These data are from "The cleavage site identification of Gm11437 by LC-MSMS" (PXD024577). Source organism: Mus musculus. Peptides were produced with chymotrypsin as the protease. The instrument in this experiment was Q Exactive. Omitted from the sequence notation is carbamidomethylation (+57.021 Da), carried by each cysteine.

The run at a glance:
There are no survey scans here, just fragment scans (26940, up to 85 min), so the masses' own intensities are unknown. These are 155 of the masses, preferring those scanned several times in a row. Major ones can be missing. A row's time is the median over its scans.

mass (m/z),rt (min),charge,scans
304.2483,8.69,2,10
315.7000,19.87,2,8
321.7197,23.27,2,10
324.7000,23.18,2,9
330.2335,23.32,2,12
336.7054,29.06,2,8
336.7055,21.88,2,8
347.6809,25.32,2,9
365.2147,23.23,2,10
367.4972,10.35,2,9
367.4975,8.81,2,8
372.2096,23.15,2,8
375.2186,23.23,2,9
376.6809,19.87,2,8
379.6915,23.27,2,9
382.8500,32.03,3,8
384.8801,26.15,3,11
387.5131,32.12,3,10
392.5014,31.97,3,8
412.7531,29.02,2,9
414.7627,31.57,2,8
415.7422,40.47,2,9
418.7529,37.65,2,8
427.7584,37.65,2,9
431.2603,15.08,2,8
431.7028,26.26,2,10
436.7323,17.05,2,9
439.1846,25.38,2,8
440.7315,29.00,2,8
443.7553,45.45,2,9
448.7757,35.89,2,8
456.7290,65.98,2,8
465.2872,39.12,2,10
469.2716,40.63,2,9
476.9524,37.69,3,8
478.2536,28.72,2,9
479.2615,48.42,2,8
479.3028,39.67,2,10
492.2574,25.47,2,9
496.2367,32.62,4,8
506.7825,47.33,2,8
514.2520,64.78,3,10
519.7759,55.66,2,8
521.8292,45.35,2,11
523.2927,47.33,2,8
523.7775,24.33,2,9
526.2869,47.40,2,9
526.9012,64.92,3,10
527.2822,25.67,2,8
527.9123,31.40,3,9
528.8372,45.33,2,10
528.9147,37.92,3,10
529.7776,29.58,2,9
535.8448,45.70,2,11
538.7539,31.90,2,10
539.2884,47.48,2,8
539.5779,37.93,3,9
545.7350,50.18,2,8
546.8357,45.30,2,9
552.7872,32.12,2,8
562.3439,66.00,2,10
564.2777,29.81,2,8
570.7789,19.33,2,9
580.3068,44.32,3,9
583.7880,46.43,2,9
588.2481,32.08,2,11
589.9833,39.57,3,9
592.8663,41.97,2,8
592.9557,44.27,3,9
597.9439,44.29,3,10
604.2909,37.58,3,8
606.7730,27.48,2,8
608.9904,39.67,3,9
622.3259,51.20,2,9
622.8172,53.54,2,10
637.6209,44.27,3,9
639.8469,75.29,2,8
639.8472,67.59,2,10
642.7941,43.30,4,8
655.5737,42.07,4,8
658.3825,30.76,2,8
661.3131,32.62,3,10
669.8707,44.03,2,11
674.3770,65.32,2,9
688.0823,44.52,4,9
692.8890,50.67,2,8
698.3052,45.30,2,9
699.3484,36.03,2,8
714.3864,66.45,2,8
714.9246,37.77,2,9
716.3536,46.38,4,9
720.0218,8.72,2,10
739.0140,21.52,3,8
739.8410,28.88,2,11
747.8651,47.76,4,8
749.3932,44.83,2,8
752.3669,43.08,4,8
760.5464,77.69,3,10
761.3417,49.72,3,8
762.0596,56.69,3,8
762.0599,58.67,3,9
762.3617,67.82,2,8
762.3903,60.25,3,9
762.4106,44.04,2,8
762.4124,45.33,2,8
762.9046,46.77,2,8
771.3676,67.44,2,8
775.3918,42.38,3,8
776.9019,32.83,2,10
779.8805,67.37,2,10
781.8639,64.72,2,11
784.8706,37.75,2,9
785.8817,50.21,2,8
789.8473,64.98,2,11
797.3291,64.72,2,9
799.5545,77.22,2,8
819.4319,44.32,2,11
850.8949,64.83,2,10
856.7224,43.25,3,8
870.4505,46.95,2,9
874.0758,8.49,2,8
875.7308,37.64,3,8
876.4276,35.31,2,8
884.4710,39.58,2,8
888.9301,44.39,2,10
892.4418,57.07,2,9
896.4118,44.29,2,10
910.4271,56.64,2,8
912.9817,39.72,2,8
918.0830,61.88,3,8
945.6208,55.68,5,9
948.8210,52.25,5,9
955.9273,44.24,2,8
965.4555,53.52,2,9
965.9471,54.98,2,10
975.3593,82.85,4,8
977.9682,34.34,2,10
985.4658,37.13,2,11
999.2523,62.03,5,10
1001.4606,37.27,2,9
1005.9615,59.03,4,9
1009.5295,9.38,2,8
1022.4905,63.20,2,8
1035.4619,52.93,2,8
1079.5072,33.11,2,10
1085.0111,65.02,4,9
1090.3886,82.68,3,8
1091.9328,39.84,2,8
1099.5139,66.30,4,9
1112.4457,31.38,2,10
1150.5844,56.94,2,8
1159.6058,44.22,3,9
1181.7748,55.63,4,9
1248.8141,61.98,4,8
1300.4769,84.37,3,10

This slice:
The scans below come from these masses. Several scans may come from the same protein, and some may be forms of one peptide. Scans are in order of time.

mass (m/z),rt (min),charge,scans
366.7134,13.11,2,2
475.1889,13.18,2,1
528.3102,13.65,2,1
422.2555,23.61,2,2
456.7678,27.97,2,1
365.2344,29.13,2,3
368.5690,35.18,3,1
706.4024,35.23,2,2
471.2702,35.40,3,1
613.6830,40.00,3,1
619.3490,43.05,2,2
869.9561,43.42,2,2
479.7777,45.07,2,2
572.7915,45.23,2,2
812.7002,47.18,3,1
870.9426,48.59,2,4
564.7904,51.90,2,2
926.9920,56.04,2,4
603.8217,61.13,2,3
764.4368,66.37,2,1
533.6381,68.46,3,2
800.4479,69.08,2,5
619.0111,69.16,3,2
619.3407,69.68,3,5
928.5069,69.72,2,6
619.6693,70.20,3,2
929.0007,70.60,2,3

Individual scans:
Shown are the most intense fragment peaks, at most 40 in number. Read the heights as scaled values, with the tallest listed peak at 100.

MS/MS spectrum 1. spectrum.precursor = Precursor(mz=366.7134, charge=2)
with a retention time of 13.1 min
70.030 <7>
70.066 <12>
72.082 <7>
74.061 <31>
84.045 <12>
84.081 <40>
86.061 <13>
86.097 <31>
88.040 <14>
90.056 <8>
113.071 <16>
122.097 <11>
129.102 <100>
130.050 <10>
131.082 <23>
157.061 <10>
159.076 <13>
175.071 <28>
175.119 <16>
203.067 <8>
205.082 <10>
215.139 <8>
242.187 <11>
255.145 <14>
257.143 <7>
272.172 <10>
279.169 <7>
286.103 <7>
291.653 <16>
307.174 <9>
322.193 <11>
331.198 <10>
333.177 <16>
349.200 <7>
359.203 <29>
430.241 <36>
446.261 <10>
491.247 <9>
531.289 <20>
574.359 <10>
Potential peptides:
1. GTKIKDA [highly likely]
Protein: Chymotrypsinogen A (P00766, Bos taurus), a common contaminant
Fragment annotation: T immonium = 74.06, K-NH3 immonium = 84.08, L/I immonium = 86.10, D immonium = 88.04, y1 = 90.06, a2 = 131.08, b2 = 159.08, y2 = 205.08, y5-NH3++ = 279.17, b6++ = 322.19, y3 = 333.18, y4 = 446.26, y5 = 574.36

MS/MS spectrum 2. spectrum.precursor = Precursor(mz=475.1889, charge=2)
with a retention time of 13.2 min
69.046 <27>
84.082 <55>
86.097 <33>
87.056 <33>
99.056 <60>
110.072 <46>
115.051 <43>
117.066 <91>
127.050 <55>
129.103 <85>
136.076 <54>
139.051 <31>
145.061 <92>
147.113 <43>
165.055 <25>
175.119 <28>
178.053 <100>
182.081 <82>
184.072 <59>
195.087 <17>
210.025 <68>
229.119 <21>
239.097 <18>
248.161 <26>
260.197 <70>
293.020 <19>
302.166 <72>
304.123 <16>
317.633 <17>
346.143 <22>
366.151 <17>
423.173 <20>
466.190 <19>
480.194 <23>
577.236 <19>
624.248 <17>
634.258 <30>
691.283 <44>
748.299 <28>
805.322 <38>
Potential peptides:
1. GSGGGGGGHGSY [highly likely]
Protein: Keratin, type II cytoskeletal 1 (KRT1, P04264, Homo sapiens) (or a close relative), a common contaminant
Fragment annotation: internal GG-CO = 87.06, H immonium = 110.07, internal GG = 115.05, a2 = 117.07, b2-H2O = 127.05, Y immonium = 136.08, b2 = 145.06, y1 = 182.08, b3-H2O = 184.07, internal GH = 195.09, y7++ = 317.63, y8++ = 346.14, precursor-H2O++ = 466.19, y6 = 577.24, b9 = 624.25, y7 = 634.26, y8 = 691.28, y9 = 748.30, y10 = 805.32

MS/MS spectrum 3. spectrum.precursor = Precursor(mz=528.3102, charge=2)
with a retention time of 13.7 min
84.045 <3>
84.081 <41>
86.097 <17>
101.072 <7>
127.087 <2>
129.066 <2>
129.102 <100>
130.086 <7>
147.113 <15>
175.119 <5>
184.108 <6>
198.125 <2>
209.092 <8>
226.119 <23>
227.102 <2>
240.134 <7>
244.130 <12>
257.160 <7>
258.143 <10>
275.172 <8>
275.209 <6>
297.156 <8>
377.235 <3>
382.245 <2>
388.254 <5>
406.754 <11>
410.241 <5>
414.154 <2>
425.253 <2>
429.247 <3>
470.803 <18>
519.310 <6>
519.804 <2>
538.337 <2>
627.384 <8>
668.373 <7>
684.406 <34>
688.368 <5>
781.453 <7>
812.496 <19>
Potential peptides:
1. DKKGPAAIQK [highly likely]
Protein: Keratin, type I cytoskeletal 9 (KRT9, P35527, Homo sapiens) (or a close relative), a common contaminant
Fragment annotation: Q-NH3 immonium = 84.05, K-NH3 immonium = 84.08, L/I immonium = 86.10, Q immonium = 101.07, y1-H2O = 129.10, y1-NH3 = 130.09, y1 = 147.11, b2-H2O = 226.12, b2-NH3 = 227.10, internal PAA = 240.13, b2 = 244.13, y2-H2O = 257.16, y2-NH3 = 258.14, y2 = 275.17, internal GPAA = 297.16, y3 = 388.25, y8++ = 406.75, b4 = 429.25, y9++ = 470.80, precursor-H2O++ = 519.31, precursor-NH3++ = 519.80, y6 = 627.38, b7 = 668.37, y7 = 684.41, b8 = 781.45, y8 = 812.50

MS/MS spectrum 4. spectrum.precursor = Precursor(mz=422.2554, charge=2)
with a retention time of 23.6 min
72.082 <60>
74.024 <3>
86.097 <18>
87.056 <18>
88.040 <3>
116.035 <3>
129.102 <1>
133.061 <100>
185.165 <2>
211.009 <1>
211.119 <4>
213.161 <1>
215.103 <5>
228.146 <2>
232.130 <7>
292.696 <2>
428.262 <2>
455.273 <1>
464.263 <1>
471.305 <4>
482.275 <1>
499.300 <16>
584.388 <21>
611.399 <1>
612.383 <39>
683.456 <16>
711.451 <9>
Potential peptides:
1. ARVTALVN [almost certain]
Protein: Chymotrypsinogen A (P00766, Bos taurus), a common contaminant
Fragment annotation: V immonium = 72.08, L/I immonium = 86.10, N immonium = 87.06, y1-NH3 = 116.04, y1 = 133.06, internal LV-CO = 185.17, b2-NH3 = 211.12, internal LV = 213.16, y2-NH3 = 215.10, b2 = 228.15, y2 = 232.13, b4 = 428.26, a5 = 471.31, b5-NH3 = 482.28, b5 = 499.30, a6 = 584.39, b6 = 612.38, a7 = 683.46, b7 = 711.45

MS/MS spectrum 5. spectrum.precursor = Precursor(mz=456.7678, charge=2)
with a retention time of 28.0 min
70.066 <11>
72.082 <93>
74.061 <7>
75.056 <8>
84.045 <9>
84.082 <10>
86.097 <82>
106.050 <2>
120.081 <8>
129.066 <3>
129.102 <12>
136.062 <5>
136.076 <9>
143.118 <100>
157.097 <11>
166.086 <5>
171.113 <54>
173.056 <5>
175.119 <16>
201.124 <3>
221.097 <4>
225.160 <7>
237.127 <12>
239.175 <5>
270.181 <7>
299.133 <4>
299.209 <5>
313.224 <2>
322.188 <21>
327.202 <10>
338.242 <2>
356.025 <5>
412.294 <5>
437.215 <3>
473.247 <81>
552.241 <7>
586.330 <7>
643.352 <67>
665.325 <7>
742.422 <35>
Potential peptides:
1. AVVGILGHF [highly likely]
Protein: UDP-N-acetylglucosamine--dolichyl-phosphate N-acetylglucosaminephosphotransferase (Dpagt1, P42867)
Fragment annotation: V immonium = 72.08, L/I immonium = 86.10, F immonium = 120.08, internal VG-CO = 129.10, a2 = 143.12, internal VG = 157.10, y1 = 166.09, b2 = 171.11, y4++ = 237.13, b3 = 270.18, a4 = 299.21, y6++ = 322.19, b4 = 327.20, y4 = 473.25, y5 = 586.33, y6 = 643.35, y7 = 742.42

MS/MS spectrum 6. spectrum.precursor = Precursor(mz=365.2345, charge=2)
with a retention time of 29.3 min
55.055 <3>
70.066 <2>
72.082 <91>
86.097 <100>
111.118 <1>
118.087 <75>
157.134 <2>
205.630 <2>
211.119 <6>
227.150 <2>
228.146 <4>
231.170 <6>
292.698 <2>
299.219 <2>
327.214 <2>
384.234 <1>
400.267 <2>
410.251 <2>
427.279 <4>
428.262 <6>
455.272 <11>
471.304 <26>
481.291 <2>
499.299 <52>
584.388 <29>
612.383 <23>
Compared with scan 4, this peptide measures about 114.04 Da lighter. The peaks in common include that scan's b2, b4, b5 and b6. Shifted by that mass: scan 4's y2 to 118.09 (y1 here).
Potential peptides:
1. ARVTALV [almost certain]
Protein: Chymotrypsinogen A (P00766, Bos taurus), a common contaminant
Fragment annotation: V immonium = 72.08, L/I immonium = 86.10, y1 = 118.09, b4-H2O++ = 205.63, b2-NH3 = 211.12, b2 = 228.15, y2 = 231.17, a3 = 299.22, b3 = 327.21, a4 = 400.27, b4-H2O = 410.25, b4 = 428.26, a5 = 471.30, b5-H2O = 481.29, b5 = 499.30, a6 = 584.39, b6 = 612.38

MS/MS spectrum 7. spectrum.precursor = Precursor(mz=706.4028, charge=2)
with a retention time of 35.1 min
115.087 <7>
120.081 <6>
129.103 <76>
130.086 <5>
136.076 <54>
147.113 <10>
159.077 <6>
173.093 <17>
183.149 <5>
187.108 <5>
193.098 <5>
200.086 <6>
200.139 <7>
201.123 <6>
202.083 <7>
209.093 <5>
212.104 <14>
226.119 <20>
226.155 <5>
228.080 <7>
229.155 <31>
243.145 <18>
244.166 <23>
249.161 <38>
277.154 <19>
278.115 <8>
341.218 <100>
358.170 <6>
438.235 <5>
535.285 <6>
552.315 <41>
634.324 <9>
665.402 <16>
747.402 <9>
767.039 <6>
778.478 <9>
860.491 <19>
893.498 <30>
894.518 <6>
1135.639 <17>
Potential peptides:
1. IYNKDLLPNPPK [almost certain]
Protein: Maltose/maltodextrin-binding periplasmic protein (malE, P0AEX9, Escherichia coli)
Fragment annotation: y1-H2O = 129.10, y1-NH3 = 130.09, Y immonium = 136.08, y1 = 147.11, internal PN = 212.10, y2-H2O = 226.16, internal NK = 243.15, y2 = 244.17, a2 = 249.16, b2 = 277.15, internal YN = 278.12, y3 = 341.22, internal NKD = 358.17, y4-NH3 = 438.24, y5-NH3 = 535.29, y5 = 552.32, b5 = 634.32, y6 = 665.40, b6 = 747.40, y7 = 778.48, b7 = 860.49, y8 = 893.50, y10 = 1135.64

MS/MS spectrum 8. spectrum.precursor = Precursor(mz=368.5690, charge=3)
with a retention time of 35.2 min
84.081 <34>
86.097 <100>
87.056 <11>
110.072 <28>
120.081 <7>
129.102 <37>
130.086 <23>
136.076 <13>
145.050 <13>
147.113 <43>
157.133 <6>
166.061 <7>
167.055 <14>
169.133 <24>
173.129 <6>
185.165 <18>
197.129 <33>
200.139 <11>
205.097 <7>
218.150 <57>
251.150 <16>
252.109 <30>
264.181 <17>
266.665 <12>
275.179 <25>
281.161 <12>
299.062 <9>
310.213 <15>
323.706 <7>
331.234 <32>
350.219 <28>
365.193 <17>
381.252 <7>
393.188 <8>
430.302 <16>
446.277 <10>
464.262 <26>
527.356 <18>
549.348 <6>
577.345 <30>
Potential peptides:
1. VIHNLPVLAK [almost certain]
Protein: Selenide, water dikinase 1 (Sephs1, Q8BH69)
Fragment annotation: K-NH3 immonium = 84.08, L/I immonium = 86.10, N immonium = 87.06, H immonium = 110.07, y1-H2O = 129.10, y1-NH3 = 130.09, y1 = 147.11, internal PV-CO = 169.13, a2 = 185.17, internal PV = 197.13, y2-H2O = 200.14, y2 = 218.15, internal IH = 251.15, internal HN = 252.11, y5++ = 264.18, internal LPV = 310.21, y3 = 331.23, b3 = 350.22, internal IHN = 365.19, internal PVLA = 381.25, y4 = 430.30, y8++ = 446.28, b4 = 464.26, y5 = 527.36, a5 = 549.35, b5 = 577.35

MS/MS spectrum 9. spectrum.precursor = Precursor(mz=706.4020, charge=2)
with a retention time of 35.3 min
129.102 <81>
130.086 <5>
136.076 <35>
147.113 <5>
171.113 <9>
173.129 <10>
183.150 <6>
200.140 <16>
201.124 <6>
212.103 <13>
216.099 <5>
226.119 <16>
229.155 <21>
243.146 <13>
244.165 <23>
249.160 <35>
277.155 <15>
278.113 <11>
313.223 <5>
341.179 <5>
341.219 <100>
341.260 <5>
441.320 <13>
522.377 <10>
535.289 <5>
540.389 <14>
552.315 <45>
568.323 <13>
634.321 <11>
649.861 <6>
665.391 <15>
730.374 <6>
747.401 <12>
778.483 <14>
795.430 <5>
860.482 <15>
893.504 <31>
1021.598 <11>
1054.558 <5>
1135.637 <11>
The same precursor as scan 7 and at about the same time. Shared peaks include scan 7's y1, y2, y3, y5, y6, y7, y8 and y10.
Potential peptides:
1. IYNKDLLPNPPK [almost certain]
Protein: Maltose/maltodextrin-binding periplasmic protein (malE, P0AEX9, Escherichia coli)
Fragment annotation: y1-H2O = 129.10, y1-NH3 = 130.09, Y immonium = 136.08, y1 = 147.11, internal PN = 212.10, internal NK = 243.15, y2 = 244.17, a2 = 249.16, b2 = 277.16, internal YN = 278.11, y3 = 341.22, y5-NH3 = 535.29, y5 = 552.32, y10++ = 568.32, b5 = 634.32, y11++ = 649.86, y6 = 665.39, b6-NH3 = 730.37, b6 = 747.40, y7 = 778.48, b7 = 860.48, y8 = 893.50, y9 = 1021.60, b9-NH3 = 1054.56, y10 = 1135.64

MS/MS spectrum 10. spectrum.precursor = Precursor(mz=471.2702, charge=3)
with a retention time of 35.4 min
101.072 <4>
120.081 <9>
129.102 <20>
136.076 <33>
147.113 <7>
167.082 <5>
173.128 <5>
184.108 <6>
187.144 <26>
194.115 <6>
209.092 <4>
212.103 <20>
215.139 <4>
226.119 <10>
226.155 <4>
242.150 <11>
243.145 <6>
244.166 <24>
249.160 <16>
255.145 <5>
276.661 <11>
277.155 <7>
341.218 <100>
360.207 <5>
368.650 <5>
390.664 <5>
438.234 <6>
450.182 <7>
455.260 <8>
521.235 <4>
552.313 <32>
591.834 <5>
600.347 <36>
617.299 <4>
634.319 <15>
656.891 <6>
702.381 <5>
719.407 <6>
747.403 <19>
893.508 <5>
Same neutral mass as scan 9, at another charge and at about the same time. Shared peaks include scan 9's b2, b5, b6, y1, y2, y3, y5 and y8.
Potential peptides:
1. IYNKDLLPNPPK [almost certain]
Protein: Maltose/maltodextrin-binding periplasmic protein (malE, P0AEX9, Escherichia coli)
Fragment annotation: y1-H2O = 129.10, Y immonium = 136.08, y1 = 147.11, internal PN-CO = 184.11, internal PN = 212.10, y2-H2O = 226.16, internal NK = 243.15, y2 = 244.17, a2 = 249.16, y5++ = 276.66, b2 = 277.16, y3 = 341.22, y4-NH3 = 438.23, y4 = 455.26, internal YNKD = 521.24, y5 = 552.31, b5-NH3 = 617.30, b5 = 634.32, a6 = 719.41, b6 = 747.40, y8 = 893.51

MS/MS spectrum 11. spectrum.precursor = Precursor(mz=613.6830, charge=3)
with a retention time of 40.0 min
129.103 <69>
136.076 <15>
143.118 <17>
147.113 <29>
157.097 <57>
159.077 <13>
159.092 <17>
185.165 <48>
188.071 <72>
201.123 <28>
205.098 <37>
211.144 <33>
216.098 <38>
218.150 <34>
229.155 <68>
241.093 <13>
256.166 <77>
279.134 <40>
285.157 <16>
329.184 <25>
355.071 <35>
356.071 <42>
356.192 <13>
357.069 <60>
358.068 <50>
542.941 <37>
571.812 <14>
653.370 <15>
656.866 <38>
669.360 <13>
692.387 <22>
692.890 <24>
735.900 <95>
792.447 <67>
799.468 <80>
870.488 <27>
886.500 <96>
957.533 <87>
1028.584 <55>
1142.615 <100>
Potential peptides:
1. VGVLSAGINAASPNKELAK [almost certain]
Protein: Maltose/maltodextrin-binding periplasmic protein (malE, P0AEX9, Escherichia coli)
Fragment annotation: a2 = 129.10, y1 = 147.11, b2 = 157.10, internal SA = 159.08, y2-NH3 = 201.12, internal SAG = 216.10, y2 = 218.15, b3 = 256.17, internal GIN = 285.16, internal LSAG = 329.18, internal AGIN = 356.19, y11++ = 571.81, y13++ = 656.87, y14++ = 692.39, y14++ isotope = 692.89, y15++ = 735.90, y16++ = 792.45, y7 = 799.47, y18++ = 870.49, y8 = 886.50, y9 = 957.53, y10 = 1028.58, y11 = 1142.62

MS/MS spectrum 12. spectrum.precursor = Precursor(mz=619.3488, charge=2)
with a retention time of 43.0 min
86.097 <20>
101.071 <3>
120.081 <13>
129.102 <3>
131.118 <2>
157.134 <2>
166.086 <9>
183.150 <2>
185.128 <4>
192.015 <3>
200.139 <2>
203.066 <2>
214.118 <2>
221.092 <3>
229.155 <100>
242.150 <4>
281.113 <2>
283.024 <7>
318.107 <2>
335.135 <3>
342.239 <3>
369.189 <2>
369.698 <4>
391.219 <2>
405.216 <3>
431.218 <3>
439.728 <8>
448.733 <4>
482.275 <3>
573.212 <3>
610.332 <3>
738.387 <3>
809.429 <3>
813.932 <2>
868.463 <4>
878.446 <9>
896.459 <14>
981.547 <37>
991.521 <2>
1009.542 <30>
Potential peptides:
1. PDRLQQASLPL [almost certain]
Protein: Chymotrypsinogen A (P00766, Bos taurus), a common contaminant
Fragment annotation: L/I immonium = 86.10, Q immonium = 101.07, y2 = 229.16, internal LQ = 242.15, y3 = 342.24, b3 = 369.19, b6++ = 369.70, b7++ = 405.22, b8-H2O++ = 439.73, b8++ = 448.73, b4 = 482.28, b5 = 610.33, b6 = 738.39, b7 = 809.43, a8 = 868.46, b8-H2O = 878.45, b8 = 896.46, a9 = 981.55, b9 = 1009.54

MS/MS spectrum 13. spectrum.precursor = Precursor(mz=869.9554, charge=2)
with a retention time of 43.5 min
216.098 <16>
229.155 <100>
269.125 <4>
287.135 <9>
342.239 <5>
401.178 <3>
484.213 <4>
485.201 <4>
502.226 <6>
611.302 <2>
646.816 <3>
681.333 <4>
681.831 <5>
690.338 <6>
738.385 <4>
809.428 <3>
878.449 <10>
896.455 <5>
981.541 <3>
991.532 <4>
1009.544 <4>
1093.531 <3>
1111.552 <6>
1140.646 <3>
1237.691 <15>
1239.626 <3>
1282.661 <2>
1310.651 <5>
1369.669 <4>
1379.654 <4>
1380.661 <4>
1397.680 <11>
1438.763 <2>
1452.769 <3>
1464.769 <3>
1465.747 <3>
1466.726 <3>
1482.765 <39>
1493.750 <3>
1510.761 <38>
Relative to scan 12, the neutral mass is about 501.21 Da heavier. Shared peaks include scan 12's y2 and y3. Shifted by that mass: that scan's b5 to 1111.55 (b10 here), b7 to 1310.65 (b12 here), b8 to 1397.68 (b13 here), b9 to 1510.76 (b14 here).
Potential peptides:
1. TNANTPDRLQQASLPL [almost certain]
Protein: Chymotrypsinogen A (P00766, Bos taurus), a common contaminant
Fragment annotation: b2 = 216.10, y2 = 229.16, b3-H2O = 269.13, b3 = 287.14, y3 = 342.24, b4 = 401.18, b5-H2O = 484.21, b5-NH3 = 485.20, b5 = 502.23, b11-H2O++ = 611.30, b12-H2O++ = 646.82, b13-H2O++ = 690.34, internal PDRLQQ = 738.39, b10-H2O = 1093.53, b10 = 1111.55, y10 = 1140.65, y11 = 1237.69, b12 = 1310.65, b13-NH3 = 1380.66, b13 = 1397.68, y13 = 1452.77, a14 = 1482.77, b14 = 1510.76

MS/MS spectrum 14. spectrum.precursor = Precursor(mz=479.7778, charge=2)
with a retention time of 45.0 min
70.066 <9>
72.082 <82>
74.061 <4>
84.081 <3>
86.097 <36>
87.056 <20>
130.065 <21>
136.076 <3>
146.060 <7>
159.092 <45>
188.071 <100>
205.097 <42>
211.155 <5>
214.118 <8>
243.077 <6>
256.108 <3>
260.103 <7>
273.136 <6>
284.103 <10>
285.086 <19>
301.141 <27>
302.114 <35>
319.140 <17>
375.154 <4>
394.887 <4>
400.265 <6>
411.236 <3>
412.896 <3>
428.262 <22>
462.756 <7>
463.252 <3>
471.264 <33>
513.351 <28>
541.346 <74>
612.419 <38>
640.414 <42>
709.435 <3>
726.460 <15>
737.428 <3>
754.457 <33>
Potential peptides:
1. RVTALVNW [almost certain]
Protein: Chymotrypsinogen A (P00766, Bos taurus), a common contaminant
Fragment annotation: V immonium = 72.08, T immonium = 74.06, L/I immonium = 86.10, N immonium = 87.06, W immonium = 159.09, y1 = 205.10, internal VN = 214.12, y2-NH3 = 302.11, y2 = 319.14, a4 = 400.27, b4-NH3 = 411.24, b4 = 428.26, precursor-NH3++ = 471.26, a5 = 513.35, b5 = 541.35, a6 = 612.42, b6 = 640.41, a7 = 726.46, b7-NH3 = 737.43, b7 = 754.46

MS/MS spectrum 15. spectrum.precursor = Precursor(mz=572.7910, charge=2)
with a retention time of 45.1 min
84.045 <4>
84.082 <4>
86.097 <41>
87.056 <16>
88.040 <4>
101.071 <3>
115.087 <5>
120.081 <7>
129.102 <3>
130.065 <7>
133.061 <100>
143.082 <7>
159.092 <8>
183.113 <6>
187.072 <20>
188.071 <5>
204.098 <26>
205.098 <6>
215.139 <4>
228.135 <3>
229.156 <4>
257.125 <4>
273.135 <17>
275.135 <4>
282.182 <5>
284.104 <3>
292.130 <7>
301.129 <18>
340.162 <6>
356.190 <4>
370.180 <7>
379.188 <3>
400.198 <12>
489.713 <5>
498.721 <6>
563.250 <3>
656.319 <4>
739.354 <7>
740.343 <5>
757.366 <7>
Potential peptides:
1. NWVQQTLAAN [almost certain]
Protein: Chymotrypsinogen A (P00766, Bos taurus), a common contaminant
Fragment annotation: Q-NH3 immonium = 84.05, L/I immonium = 86.10, a1 = 87.06, Q immonium = 101.07, internal AA-CO = 115.09, y1 = 133.06, internal AA = 143.08, W immonium = 159.09, y2-NH3 = 187.07, y2 = 204.10, internal TL = 215.14, internal VQ = 228.14, y3-H2O = 257.13, a2 = 273.14, y3 = 275.14, b2-NH3 = 284.10, b2 = 301.13, b3 = 400.20, b5 = 656.32, b6-H2O = 739.35, b6-NH3 = 740.34, b6 = 757.37

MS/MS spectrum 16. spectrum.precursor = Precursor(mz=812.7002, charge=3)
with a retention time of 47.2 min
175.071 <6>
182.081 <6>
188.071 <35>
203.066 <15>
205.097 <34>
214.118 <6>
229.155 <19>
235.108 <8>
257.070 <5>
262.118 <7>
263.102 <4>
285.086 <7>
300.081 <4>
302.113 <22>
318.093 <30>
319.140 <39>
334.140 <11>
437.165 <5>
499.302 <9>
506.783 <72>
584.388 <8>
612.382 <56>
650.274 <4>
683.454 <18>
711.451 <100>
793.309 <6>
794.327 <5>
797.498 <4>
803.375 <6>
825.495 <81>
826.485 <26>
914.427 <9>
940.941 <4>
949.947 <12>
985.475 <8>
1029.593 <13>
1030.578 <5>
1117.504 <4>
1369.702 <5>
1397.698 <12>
Potential peptides: unidentified

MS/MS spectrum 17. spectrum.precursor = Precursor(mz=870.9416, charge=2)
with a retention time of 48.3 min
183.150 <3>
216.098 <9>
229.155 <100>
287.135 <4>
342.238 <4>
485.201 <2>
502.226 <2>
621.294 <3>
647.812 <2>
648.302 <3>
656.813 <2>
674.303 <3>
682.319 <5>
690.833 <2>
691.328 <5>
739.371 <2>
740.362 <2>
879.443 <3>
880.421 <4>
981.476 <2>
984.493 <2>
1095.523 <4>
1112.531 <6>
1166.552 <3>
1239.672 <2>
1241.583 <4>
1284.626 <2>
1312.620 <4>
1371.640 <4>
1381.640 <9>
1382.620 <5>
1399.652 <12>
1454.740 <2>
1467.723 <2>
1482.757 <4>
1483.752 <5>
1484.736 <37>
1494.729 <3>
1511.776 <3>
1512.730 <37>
Compared with scan 13, the neutral mass is about 1.97 Da heavier. Recurring here: scan 13's b2, b3, b5, y2 and y3. Shifted by that mass: scan 13's b12 to 1312.62, b13 to 1399.65, b14 to 1512.73, y11 to 1239.67, y13 to 1454.74.
Potential peptides:
1. TNANTPDRLQ[+0.9840]Q[+0.9840]ASLPL [more likely than not]
2. TNAN[+0.9840]TPDRLQQ[+0.9840]ASLPL [less likely]
Positional isomers that this scan does not fully resolve.
Protein: Chymotrypsinogen A (P00766, Bos taurus), a common contaminant, if the peptide is right
Fragment annotation (first sequence): b2 = 216.10, y2 = 229.16, b3 = 287.14, y3 = 342.24, b5-NH3 = 485.20, b5 = 502.23, b11++ = 621.29, b12-H2O++ = 647.81, b12-NH3++ = 648.30, b12++ = 656.81, b13-H2O++ = 691.33, internal PDRLQ[+0.9840]Q[+0.9840] = 740.36, b10-NH3 = 1095.52, b10 = 1112.53, y11 = 1239.67, b11 = 1241.58, a12 = 1284.63, b12 = 1312.62, b13-H2O = 1381.64, b13-NH3 = 1382.62, b13 = 1399.65, y13 = 1454.74, a14 = 1484.74, b14-H2O = 1494.73, b14 = 1512.73

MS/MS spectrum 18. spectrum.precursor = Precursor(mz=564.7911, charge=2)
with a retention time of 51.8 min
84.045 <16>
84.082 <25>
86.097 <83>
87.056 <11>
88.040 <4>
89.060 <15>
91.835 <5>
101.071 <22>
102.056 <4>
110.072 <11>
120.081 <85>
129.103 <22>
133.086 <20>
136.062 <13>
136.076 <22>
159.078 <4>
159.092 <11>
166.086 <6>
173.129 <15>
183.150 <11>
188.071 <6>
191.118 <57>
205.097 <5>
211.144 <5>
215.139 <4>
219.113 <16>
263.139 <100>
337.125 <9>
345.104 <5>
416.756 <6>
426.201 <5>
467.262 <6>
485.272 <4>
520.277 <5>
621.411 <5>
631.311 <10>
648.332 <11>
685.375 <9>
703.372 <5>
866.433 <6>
Potential peptides:
1. AFQDKLYPF [almost certain]
Protein: Maltose/maltodextrin-binding periplasmic protein (malE, P0AEX9, Escherichia coli)
Fragment annotation: Q-NH3 immonium = 84.05, K-NH3 immonium = 84.08, L/I immonium = 86.10, D immonium = 88.04, Q immonium = 101.07, F immonium = 120.08, Y immonium = 136.08, y1 = 166.09, a2 = 191.12, b2 = 219.11, y2 = 263.14, y3 = 426.20, internal QDKL = 485.27, internal DKLY = 520.28, b6-H2O = 685.38, b6 = 703.37, b7 = 866.43

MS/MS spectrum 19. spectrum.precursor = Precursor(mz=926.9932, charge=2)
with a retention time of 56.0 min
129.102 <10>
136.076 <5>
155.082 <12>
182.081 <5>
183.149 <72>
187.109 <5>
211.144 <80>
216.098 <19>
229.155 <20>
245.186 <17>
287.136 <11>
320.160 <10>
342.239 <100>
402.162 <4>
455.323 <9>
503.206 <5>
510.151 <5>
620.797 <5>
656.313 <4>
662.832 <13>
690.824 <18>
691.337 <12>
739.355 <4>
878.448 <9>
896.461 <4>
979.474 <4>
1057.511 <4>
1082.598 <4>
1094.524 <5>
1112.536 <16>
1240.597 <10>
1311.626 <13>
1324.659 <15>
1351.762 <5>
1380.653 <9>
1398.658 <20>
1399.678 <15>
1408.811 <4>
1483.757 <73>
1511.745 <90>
Compared with scan 13, the neutral mass is about 114.08 Da heavier. Shared peaks include scan 13's b2 and b3. Shifted by that mass: that scan's b13 to 1511.75 (b14 here).
Potential peptides:
1. TNAN[+0.9840]TPDRLQQASLPLL [more likely than not]
2. TNANTPDRLQ[+0.9840]QASLPLL [less likely]
Positional isomers that this scan does not fully resolve.
Protein: Chymotrypsinogen A (P00766, Bos taurus), a common contaminant
Fragment annotation (first sequence): internal LP-CO = 183.15, internal LP = 211.14, b2 = 216.10, y2 = 245.19, b3 = 287.14, y3 = 342.24, b4 = 402.16, y4 = 455.32, b5 = 503.21, b11++ = 620.80, b12++ = 656.31, b13-H2O++ = 690.82, b10-H2O = 1094.52, b10 = 1112.54, b11 = 1240.60, b12 = 1311.63, b13-H2O = 1380.65, b13 = 1398.66, a14 = 1483.76, b14 = 1511.75

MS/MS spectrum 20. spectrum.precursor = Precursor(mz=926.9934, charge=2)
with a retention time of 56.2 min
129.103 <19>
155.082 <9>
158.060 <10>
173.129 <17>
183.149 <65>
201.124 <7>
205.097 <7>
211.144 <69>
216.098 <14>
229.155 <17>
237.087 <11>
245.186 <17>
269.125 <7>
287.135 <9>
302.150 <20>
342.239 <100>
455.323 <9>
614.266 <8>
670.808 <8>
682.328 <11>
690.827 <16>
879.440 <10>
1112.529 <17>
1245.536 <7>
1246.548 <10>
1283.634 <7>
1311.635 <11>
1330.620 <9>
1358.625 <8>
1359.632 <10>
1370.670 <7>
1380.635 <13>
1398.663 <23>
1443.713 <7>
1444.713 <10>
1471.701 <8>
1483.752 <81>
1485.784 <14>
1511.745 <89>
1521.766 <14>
Against scan 13, the neutral mass is about 114.08 Da heavier. Recurring here: scan 13's b2 and b3. Moved by the same mass: scan 13's b13 to 1511.75 (b14 here).
Potential peptides:
1. TNAN[+0.9840]TPDRLQQASLPLL [about even]
2. TNANTPDRLQ[+0.9840]QASLPLL [less likely]
Positional isomers that this scan does not fully resolve.
Protein: Chymotrypsinogen A (P00766, Bos taurus), a common contaminant
Fragment annotation (first sequence): internal SL-CO = 173.13, internal LP-CO = 183.15, internal SL = 201.12, internal LP = 211.14, b2 = 216.10, y2 = 245.19, b3-H2O = 269.13, b3 = 287.14, y3 = 342.24, y4 = 455.32, b13-H2O++ = 690.83, b10 = 1112.53, a12 = 1283.63, b12 = 1311.64, a13 = 1370.67, b13 = 1398.66, a14 = 1483.75, b14 = 1511.75

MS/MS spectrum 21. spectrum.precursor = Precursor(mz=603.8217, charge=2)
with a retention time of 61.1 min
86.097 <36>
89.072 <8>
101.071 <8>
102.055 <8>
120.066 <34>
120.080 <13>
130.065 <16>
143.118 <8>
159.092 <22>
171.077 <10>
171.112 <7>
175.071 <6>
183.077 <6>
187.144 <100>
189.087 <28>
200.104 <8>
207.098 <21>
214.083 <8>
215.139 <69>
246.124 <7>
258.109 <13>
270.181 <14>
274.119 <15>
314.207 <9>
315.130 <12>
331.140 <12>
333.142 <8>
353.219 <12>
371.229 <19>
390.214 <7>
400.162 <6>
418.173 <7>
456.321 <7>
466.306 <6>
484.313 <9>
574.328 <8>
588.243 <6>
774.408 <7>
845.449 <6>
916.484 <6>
Potential peptides:
1. TLVGIVSWGSST [almost certain]
Protein: Chymotrypsinogen A (P00766, Bos taurus), a common contaminant
Fragment annotation: L/I immonium = 86.10, y1-H2O = 102.06, y1 = 120.07, internal GI-CO = 143.12, W immonium = 159.09, internal GI = 171.11, internal SS = 175.07, a2 = 187.14, y2-H2O = 189.09, y2 = 207.10, b2 = 215.14, internal SW-CO = 246.12, internal LVG = 270.18, internal SW = 274.12, b3 = 314.21, internal SWG = 331.14, y4-H2O = 333.14, b4-H2O = 353.22, b4 = 371.23, internal SWGS = 418.17, a5 = 456.32, b5-H2O = 466.31, b5 = 484.31

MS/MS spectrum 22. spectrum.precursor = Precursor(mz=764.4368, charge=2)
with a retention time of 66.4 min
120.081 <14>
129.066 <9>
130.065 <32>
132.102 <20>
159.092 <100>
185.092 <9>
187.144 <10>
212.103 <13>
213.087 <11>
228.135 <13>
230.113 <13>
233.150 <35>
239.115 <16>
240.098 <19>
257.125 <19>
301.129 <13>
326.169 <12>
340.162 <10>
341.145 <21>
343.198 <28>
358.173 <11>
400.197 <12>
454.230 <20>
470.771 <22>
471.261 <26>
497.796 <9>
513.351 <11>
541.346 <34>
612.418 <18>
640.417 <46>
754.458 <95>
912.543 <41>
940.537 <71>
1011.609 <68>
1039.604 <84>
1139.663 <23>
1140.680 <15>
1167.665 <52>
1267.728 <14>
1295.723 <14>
Against scan 14, the neutral mass is about 569.32 Da heavier. The peaks in common include that scan's b5, b6 and b7.
Potential peptides:
1. RVTALVNWVQQTL [almost certain]
Protein: Chymotrypsinogen A (P00766, Bos taurus), a common contaminant
Fragment annotation: y1 = 132.10, W immonium = 159.09, internal QT-H2O = 212.10, internal VQ = 228.14, internal QT = 230.11, y2 = 233.15, internal QQ = 257.13, internal NW = 301.13, internal QQT-H2O = 340.16, y3-H2O = 343.20, internal QQT = 358.17, internal VNW = 400.20, b8++ = 470.77, y4-H2O = 471.26, a5 = 513.35, b5 = 541.35, a6 = 612.42, b6 = 640.42, b7 = 754.46, a8 = 912.54, b8 = 940.54, a9 = 1011.61, b9 = 1039.60, a10 = 1139.66, b10 = 1167.67, a11 = 1267.73, b11 = 1295.72

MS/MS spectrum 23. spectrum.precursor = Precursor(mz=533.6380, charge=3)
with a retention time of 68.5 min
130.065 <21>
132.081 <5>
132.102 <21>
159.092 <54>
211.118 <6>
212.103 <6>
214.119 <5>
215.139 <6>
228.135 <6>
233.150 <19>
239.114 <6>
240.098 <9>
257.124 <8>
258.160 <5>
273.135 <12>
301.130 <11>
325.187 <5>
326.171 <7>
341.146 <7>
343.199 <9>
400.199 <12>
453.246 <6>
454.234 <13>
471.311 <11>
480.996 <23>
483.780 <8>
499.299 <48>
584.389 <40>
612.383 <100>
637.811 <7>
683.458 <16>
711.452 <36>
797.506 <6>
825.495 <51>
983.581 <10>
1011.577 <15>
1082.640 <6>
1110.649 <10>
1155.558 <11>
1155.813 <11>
Compared with scan 22, the neutral mass is about 71.03 Da heavier. Recurring here: that scan's y1 and y2. Moved by the same mass: scan 22's b5 to 612.38 (b6 here), b6 to 711.45 (b7 here), b7 to 825.50 (b8 here), b8 to 1011.58 (b9 here), b9 to 1110.65 (b10 here).
Potential peptides:
1. ARVTALVNWVQQTL [almost certain]
Protein: Chymotrypsinogen A (P00766, Bos taurus), a common contaminant
Fragment annotation: y1 = 132.10, W immonium = 159.09, b2-NH3 = 211.12, internal VN = 214.12, y2-H2O = 215.14, internal VQ = 228.14, y2 = 233.15, internal QQ = 257.12, internal NW-CO = 273.14, internal NW = 301.13, y3-H2O = 343.20, internal VNW = 400.20, b5 = 499.30, a6 = 584.39, b6 = 612.38, a7 = 683.46, b7 = 711.45, a8 = 797.51, b8 = 825.50, a9 = 983.58, b9 = 1011.58, b10 = 1110.65

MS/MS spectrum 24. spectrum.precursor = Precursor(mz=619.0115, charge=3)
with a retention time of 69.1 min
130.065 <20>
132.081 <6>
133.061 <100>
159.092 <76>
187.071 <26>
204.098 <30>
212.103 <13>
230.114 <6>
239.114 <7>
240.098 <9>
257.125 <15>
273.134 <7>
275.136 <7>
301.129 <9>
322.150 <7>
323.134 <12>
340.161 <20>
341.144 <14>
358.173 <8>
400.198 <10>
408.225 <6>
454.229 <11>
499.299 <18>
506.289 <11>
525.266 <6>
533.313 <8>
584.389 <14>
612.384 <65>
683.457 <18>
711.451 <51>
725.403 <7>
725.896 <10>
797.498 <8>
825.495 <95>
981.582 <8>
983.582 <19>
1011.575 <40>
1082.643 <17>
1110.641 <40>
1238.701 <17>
Against scan 23, this peptide measures about 256.12 Da heavier. The peaks in common include that scan's b5, b6, b7, b8, b9 and b10.
Potential peptides:
1. ARVTALVNWVQQTLAAN [almost certain]
Protein: Chymotrypsinogen A (P00766, Bos taurus), a common contaminant
Fragment annotation: y1 = 133.06, W immonium = 159.09, y2-NH3 = 187.07, y2 = 204.10, internal QT-H2O = 212.10, internal QT = 230.11, y3-H2O = 257.13, internal NW-CO = 273.13, y3 = 275.14, internal NW = 301.13, internal QQT-H2O = 340.16, internal QQT = 358.17, internal VNW = 400.20, b5 = 499.30, b9++ = 506.29, a6 = 584.39, b6 = 612.38, a7 = 683.46, b7 = 711.45, b13-H2O++ = 725.40, b13-NH3++ = 725.90, a8 = 797.50, b8 = 825.50, a9 = 983.58, b9 = 1011.58, a10 = 1082.64, b10 = 1110.64, b11 = 1238.70

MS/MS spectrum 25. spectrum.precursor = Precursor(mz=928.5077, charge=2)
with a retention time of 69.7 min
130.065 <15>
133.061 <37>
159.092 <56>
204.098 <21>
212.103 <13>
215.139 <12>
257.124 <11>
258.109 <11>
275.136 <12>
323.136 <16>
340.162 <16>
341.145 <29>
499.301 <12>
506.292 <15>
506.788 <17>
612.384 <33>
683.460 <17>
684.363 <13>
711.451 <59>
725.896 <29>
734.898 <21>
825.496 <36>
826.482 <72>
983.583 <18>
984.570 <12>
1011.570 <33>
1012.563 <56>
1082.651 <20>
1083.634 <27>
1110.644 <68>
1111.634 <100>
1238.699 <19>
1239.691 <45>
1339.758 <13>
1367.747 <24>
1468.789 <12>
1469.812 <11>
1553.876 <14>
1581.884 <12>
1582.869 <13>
Potential peptides:
1. ARVTALVN[+0.9840]WVQQTLAAN [about even]
2. ARVTALVNWVQ[+0.9840]QTLAAN [less likely]
3. ARVTALVNWVQQ[+0.9840]TLAAN [less likely]
Positional isomers that this scan does not fully resolve.
Protein: Chymotrypsinogen A (P00766, Bos taurus), a common contaminant
Fragment annotation (first sequence): y1 = 133.06, W immonium = 159.09, y2 = 204.10, internal TL = 215.14, y3-H2O = 257.12, y3-NH3 = 258.11, y3 = 275.14, b5 = 499.30, b9++ = 506.79, b6 = 612.38, a7 = 683.46, b7 = 711.45, b13-H2O++ = 725.90, b13++ = 734.90, b8 = 826.48, a9 = 984.57, b9 = 1012.56, a10 = 1083.63, b10 = 1111.63, b11 = 1239.69, a12 = 1339.76, b12 = 1367.75, b13 = 1468.79, a14 = 1553.88, b14 = 1581.88

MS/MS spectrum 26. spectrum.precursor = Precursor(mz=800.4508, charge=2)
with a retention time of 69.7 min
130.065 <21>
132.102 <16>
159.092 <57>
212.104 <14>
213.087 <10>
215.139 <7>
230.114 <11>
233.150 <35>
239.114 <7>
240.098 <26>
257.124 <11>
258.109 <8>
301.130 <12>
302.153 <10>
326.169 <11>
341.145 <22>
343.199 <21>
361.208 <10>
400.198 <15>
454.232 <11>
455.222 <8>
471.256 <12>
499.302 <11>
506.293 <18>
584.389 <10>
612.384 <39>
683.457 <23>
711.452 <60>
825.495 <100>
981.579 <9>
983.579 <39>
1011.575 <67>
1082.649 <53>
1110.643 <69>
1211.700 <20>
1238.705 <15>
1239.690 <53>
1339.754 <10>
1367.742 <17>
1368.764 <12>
Potential peptides:
1. ARVTALVNWVQQTL selected as M+1 [about even]
2. ARVTALVNWVQ[+0.9840]QTL [less likely]
Either deamidation, or the instrument picked a heavier isotope.
Protein: Chymotrypsinogen A (P00766, Bos taurus), a common contaminant
Fragment annotation (first sequence): y1 = 132.10, W immonium = 159.09, internal QT-H2O = 212.10, y2-H2O = 215.14, internal QT = 230.11, y2 = 233.15, internal QQ = 257.12, internal NW = 301.13, y3-H2O = 343.20, y3 = 361.21, internal VNW = 400.20, y4-H2O = 471.26, b5 = 499.30, b9++ = 506.29, a6 = 584.39, b6 = 612.38, a7 = 683.46, b7 = 711.45, b8 = 825.50, a9 = 983.58, b9 = 1011.58, a10 = 1082.65, b10 = 1110.64, b11 = 1238.71

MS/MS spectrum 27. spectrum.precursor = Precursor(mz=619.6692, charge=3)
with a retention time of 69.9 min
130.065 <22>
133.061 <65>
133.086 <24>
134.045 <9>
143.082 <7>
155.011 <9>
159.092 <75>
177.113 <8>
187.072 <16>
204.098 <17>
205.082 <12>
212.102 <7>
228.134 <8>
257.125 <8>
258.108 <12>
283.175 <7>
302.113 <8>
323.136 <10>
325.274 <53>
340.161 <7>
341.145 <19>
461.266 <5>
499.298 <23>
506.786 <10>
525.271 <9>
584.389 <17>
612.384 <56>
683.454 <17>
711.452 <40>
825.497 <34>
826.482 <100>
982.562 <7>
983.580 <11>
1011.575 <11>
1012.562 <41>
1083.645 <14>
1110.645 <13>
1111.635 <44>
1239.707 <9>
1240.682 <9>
Potential peptides:
1. ARVTALVN[+0.9840]WVQ[+0.9840]QTLAAN [about even]
2. ARVTALVN[+0.9840]WVQQTLAAN selected as M+1 [less likely]
3. ARVTALVN[+0.9840]WVQQ[+0.9840]TLAAN [less likely]
Protein: Chymotrypsinogen A (P00766, Bos taurus), a common contaminant
Fragment annotation (first sequence): y1 = 133.06, internal AA = 143.08, W immonium = 159.09, y2-NH3 = 187.07, y2 = 204.10, y3-H2O = 257.13, y3-NH3 = 258.11, internal N[+0.9840]W = 302.11, b5 = 499.30, b9++ = 506.79, a6 = 584.39, b6 = 612.38, a7 = 683.45, b7 = 711.45, b8 = 826.48, b9 = 1012.56, b10 = 1111.64, b11 = 1240.68

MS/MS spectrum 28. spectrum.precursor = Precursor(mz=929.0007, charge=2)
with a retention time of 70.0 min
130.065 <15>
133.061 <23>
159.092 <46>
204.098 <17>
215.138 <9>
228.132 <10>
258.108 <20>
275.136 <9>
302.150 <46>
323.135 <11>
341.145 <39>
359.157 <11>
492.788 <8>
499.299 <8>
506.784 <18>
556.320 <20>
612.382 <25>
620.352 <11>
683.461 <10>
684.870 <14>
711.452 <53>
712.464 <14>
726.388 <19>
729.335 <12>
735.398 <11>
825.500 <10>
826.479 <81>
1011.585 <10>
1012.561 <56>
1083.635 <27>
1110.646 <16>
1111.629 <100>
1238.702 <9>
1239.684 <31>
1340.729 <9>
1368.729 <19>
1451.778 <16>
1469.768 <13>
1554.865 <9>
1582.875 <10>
Compared with scan 24, the neutral mass is about 1.97 Da heavier. Recurring here: scan 24's b5, b6, b7, y1, y2 and y3.
Potential peptides:
1. ARVTALVN[+0.9840]WVQQ[+0.9840]TLAAN [almost certain]
Protein: Chymotrypsinogen A (P00766, Bos taurus), a common contaminant
Fragment annotation: y1 = 133.06, W immonium = 159.09, y2 = 204.10, internal TL = 215.14, y3-NH3 = 258.11, y3 = 275.14, internal QQ[+0.9840]T-H2O = 341.15, internal QQ[+0.9840]T = 359.16, b5 = 499.30, b9++ = 506.78, b10++ = 556.32, b6 = 612.38, b11++ = 620.35, a7 = 683.46, b12++ = 684.87, b7 = 711.45, b13-H2O++ = 726.39, y7-NH3 = 729.34, b13++ = 735.40, b8 = 826.48, b9 = 1012.56, a10 = 1083.64, b10 = 1111.63, b11 = 1239.68, a12 = 1340.73, b12 = 1368.73, b13-H2O = 1451.78, b13 = 1469.77, a14 = 1554.87, b14 = 1582.88

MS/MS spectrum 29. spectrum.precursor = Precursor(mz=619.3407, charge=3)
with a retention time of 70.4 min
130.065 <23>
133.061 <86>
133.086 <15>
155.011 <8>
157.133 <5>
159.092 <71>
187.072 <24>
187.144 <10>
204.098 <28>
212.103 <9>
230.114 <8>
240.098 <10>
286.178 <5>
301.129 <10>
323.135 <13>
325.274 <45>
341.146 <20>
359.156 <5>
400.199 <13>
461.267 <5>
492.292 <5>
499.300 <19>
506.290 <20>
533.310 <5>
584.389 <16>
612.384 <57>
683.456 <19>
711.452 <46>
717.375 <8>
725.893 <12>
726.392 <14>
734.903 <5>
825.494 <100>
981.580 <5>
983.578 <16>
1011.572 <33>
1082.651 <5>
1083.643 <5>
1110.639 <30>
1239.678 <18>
Relative to scan 28, this peptide measures about 0.99 Da lighter. Shared peaks include scan 28's b5, b6, b7, b11, y1 and y2. Moved by the same mass, divided by the ion's charge: that scan's b8 to 825.49, b9 to 1011.57, b9++ to 506.29, b10 to 1110.64, b13++ to 734.90.
Potential peptides:
1. ARVTALVNWVQ[+0.9840]QTLAAN [highly likely]
2. ARVTALVNWVQQ[+0.9840]TLAAN [less likely]
Positional isomers that this scan does not fully resolve.
Protein: Chymotrypsinogen A (P00766, Bos taurus), a common contaminant
Fragment annotation (first sequence): y1 = 133.06, W immonium = 159.09, y2-NH3 = 187.07, y2 = 204.10, internal QT-H2O = 212.10, internal QT = 230.11, internal TAL = 286.18, internal NW = 301.13, internal Q[+0.9840]QT-H2O = 341.15, internal Q[+0.9840]QT = 359.16, internal VNW = 400.20, b5 = 499.30, b9++ = 506.29, a6 = 584.39, b6 = 612.38, a7 = 683.46, b7 = 711.45, b13-H2O++ = 725.89, b13-NH3++ = 726.39, b13++ = 734.90, b8 = 825.49, a9 = 983.58, b9 = 1011.57, a10 = 1082.65, b10 = 1110.64, b11 = 1239.68

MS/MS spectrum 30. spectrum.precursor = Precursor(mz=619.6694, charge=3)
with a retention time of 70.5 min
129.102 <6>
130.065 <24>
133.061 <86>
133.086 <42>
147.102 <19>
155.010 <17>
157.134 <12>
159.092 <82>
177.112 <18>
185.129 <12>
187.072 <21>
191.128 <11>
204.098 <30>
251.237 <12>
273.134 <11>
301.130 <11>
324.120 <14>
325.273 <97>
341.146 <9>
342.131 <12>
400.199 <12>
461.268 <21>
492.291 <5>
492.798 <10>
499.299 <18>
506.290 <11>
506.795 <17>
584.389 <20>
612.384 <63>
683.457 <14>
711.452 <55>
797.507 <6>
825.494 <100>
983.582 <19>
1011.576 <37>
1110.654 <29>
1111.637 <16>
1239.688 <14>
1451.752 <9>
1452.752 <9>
Potential peptides:
1. ARVTALVNWVQ[+0.9840]QTLAAN selected as M+1 [about even]
2. ARVTALVNWVQ[+0.9840]Q[+0.9840]TLAAN [about even]
Either deamidation, or the instrument picked a heavier isotope.
Protein: Chymotrypsinogen A (P00766, Bos taurus), a common contaminant
Fragment annotation (first sequence): y1 = 133.06, internal AL-CO = 157.13, W immonium = 159.09, internal AL = 185.13, y2-NH3 = 187.07, y2 = 204.10, internal NW-CO = 273.13, internal NW = 301.13, internal VNW = 400.20, b5 = 499.30, b9++ = 506.29, b9++ isotope = 506.80, a6 = 584.39, b6 = 612.38, a7 = 683.46, b7 = 711.45, b8 = 825.49, a9 = 983.58, b9 = 1011.58, b11 = 1239.69, b13-NH3 = 1451.75, b13-NH3 isotope = 1452.75

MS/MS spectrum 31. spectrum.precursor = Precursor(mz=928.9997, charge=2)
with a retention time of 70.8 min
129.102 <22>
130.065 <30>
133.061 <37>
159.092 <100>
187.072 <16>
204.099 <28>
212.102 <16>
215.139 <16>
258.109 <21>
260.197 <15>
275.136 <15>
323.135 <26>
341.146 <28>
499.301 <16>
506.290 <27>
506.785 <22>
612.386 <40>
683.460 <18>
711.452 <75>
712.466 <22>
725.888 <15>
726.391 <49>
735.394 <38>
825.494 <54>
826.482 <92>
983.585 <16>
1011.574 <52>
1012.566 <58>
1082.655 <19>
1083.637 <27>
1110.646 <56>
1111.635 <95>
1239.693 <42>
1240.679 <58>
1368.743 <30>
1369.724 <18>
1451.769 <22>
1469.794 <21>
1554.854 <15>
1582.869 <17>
Potential peptides:
1. ARVTALVN[+0.9840]WVQQ[+0.9840]TLAAN [about even]
2. ARVTALVN[+0.9840]WVQ[+0.9840]QTLAAN [less likely]
3. ARVTALVNWVQ[+0.9840]Q[+0.9840]TLAAN [less likely]
Positional isomers that this scan does not fully resolve.
Protein: Chymotrypsinogen A (P00766, Bos taurus), a common contaminant
Fragment annotation (first sequence): y1 = 133.06, W immonium = 159.09, y2-NH3 = 187.07, y2 = 204.10, internal TL = 215.14, y3-NH3 = 258.11, y3 = 275.14, b5 = 499.30, b9++ = 506.79, b6 = 612.39, a7 = 683.46, b7 = 711.45, b13-H2O++ = 726.39, b13++ = 735.39, b8 = 826.48, b9 = 1012.57, a10 = 1083.64, b10 = 1111.64, b11 = 1239.69, b12 = 1368.74, b13-H2O = 1451.77, b13 = 1469.79, b14 = 1582.87

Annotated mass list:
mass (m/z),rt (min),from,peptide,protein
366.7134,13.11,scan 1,GTKIKDA,"Chymotrypsinogen A (P00766) of Bos taurus, a contaminant"
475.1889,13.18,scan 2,GSGGGGGGHGSY,"KRT1 of Homo sapiens (or a close relative), a contaminant"
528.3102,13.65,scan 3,DKKGPAAIQK,"KRT9 of Homo sapiens (or a close relative), a contaminant"
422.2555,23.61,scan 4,ARVTALVN,"Chymotrypsinogen A (P00766) of Bos taurus, a contaminant"
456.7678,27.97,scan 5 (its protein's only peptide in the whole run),AVVGILGHF,Dpagt1 (rests on one peptide)
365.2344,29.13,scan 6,ARVTALV,"Chymotrypsinogen A (P00766) of Bos taurus, a contaminant"
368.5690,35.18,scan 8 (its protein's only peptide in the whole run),VIHNLPVLAK,Sephs1 (rests on one peptide)
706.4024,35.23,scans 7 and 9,IYNKDLLPNPPK,malE
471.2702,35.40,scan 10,IYNKDLLPNPPK,malE
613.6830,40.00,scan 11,VGVLSAGINAASPNKELAK,malE
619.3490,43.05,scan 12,PDRLQQASLPL,"Chymotrypsinogen A (P00766) of Bos taurus, a contaminant"
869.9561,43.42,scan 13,TNANTPDRLQQASLPL,"Chymotrypsinogen A (P00766) of Bos taurus, a contaminant"
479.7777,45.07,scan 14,RVTALVNW,"Chymotrypsinogen A (P00766) of Bos taurus, a contaminant"
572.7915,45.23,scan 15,NWVQQTLAAN,"Chymotrypsinogen A (P00766) of Bos taurus, a contaminant"
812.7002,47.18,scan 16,unknown,-
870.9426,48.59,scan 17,TNANTPDRLQ[+0.9840]Q[+0.9840]ASLPL (uncertain),"Chymotrypsinogen A (P00766) of Bos taurus, a contaminant, if the peptide is right"
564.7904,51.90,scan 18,AFQDKLYPF,malE
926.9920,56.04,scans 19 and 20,TNAN[+0.9840]TPDRLQQASLPLL (site uncertain),"Chymotrypsinogen A (P00766) of Bos taurus, a contaminant"
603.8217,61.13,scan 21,TLVGIVSWGSST,"Chymotrypsinogen A (P00766) of Bos taurus, a contaminant"
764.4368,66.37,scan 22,RVTALVNWVQQTL,"Chymotrypsinogen A (P00766) of Bos taurus, a contaminant"
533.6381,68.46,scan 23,ARVTALVNWVQQTL,"Chymotrypsinogen A (P00766) of Bos taurus, a contaminant"
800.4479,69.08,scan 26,ARVTALVNWVQQTL selected as M+1 (uncertain),"Chymotrypsinogen A (P00766) of Bos taurus, a contaminant"
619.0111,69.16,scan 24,ARVTALVNWVQQTLAAN,"Chymotrypsinogen A (P00766) of Bos taurus, a contaminant"
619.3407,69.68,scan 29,ARVTALVNWVQ[+0.9840]QTLAAN (site uncertain),"Chymotrypsinogen A (P00766) of Bos taurus, a contaminant"
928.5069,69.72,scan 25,ARVTALVN[+0.9840]WVQQTLAAN (site uncertain),"Chymotrypsinogen A (P00766) of Bos taurus, a contaminant"
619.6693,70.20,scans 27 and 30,ARVTALVNWVQ[+0.9840]QTLAAN selected as M+1 (uncertain),"Chymotrypsinogen A (P00766) of Bos taurus, a contaminant"
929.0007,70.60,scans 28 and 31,ARVTALVN[+0.9840]WVQQ[+0.9840]TLAAN,"Chymotrypsinogen A (P00766) of Bos taurus, a contaminant"

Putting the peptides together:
- Scans 1, 4, 6, 12, 13, 14, 15, 19, 20, 21, 22, 23, 24, 25, 26, 27, 28, 29, 30 and 31: 12 peptides of Chymotrypsinogen A (P00766, Bos taurus), a common contaminant. These scans cover residues 147-163, 173-179, 208-219 and 229-245 of its 245 residues. Scan 17 may belong here too.
- Scans 7, 9, 10, 11 and 18: 3 peptides of Maltose/maltodextrin-binding periplasmic protein (malE, P0AEX9, Escherichia coli). These scans cover residues 110-118, 142-153 and 285-303 of its 396 residues.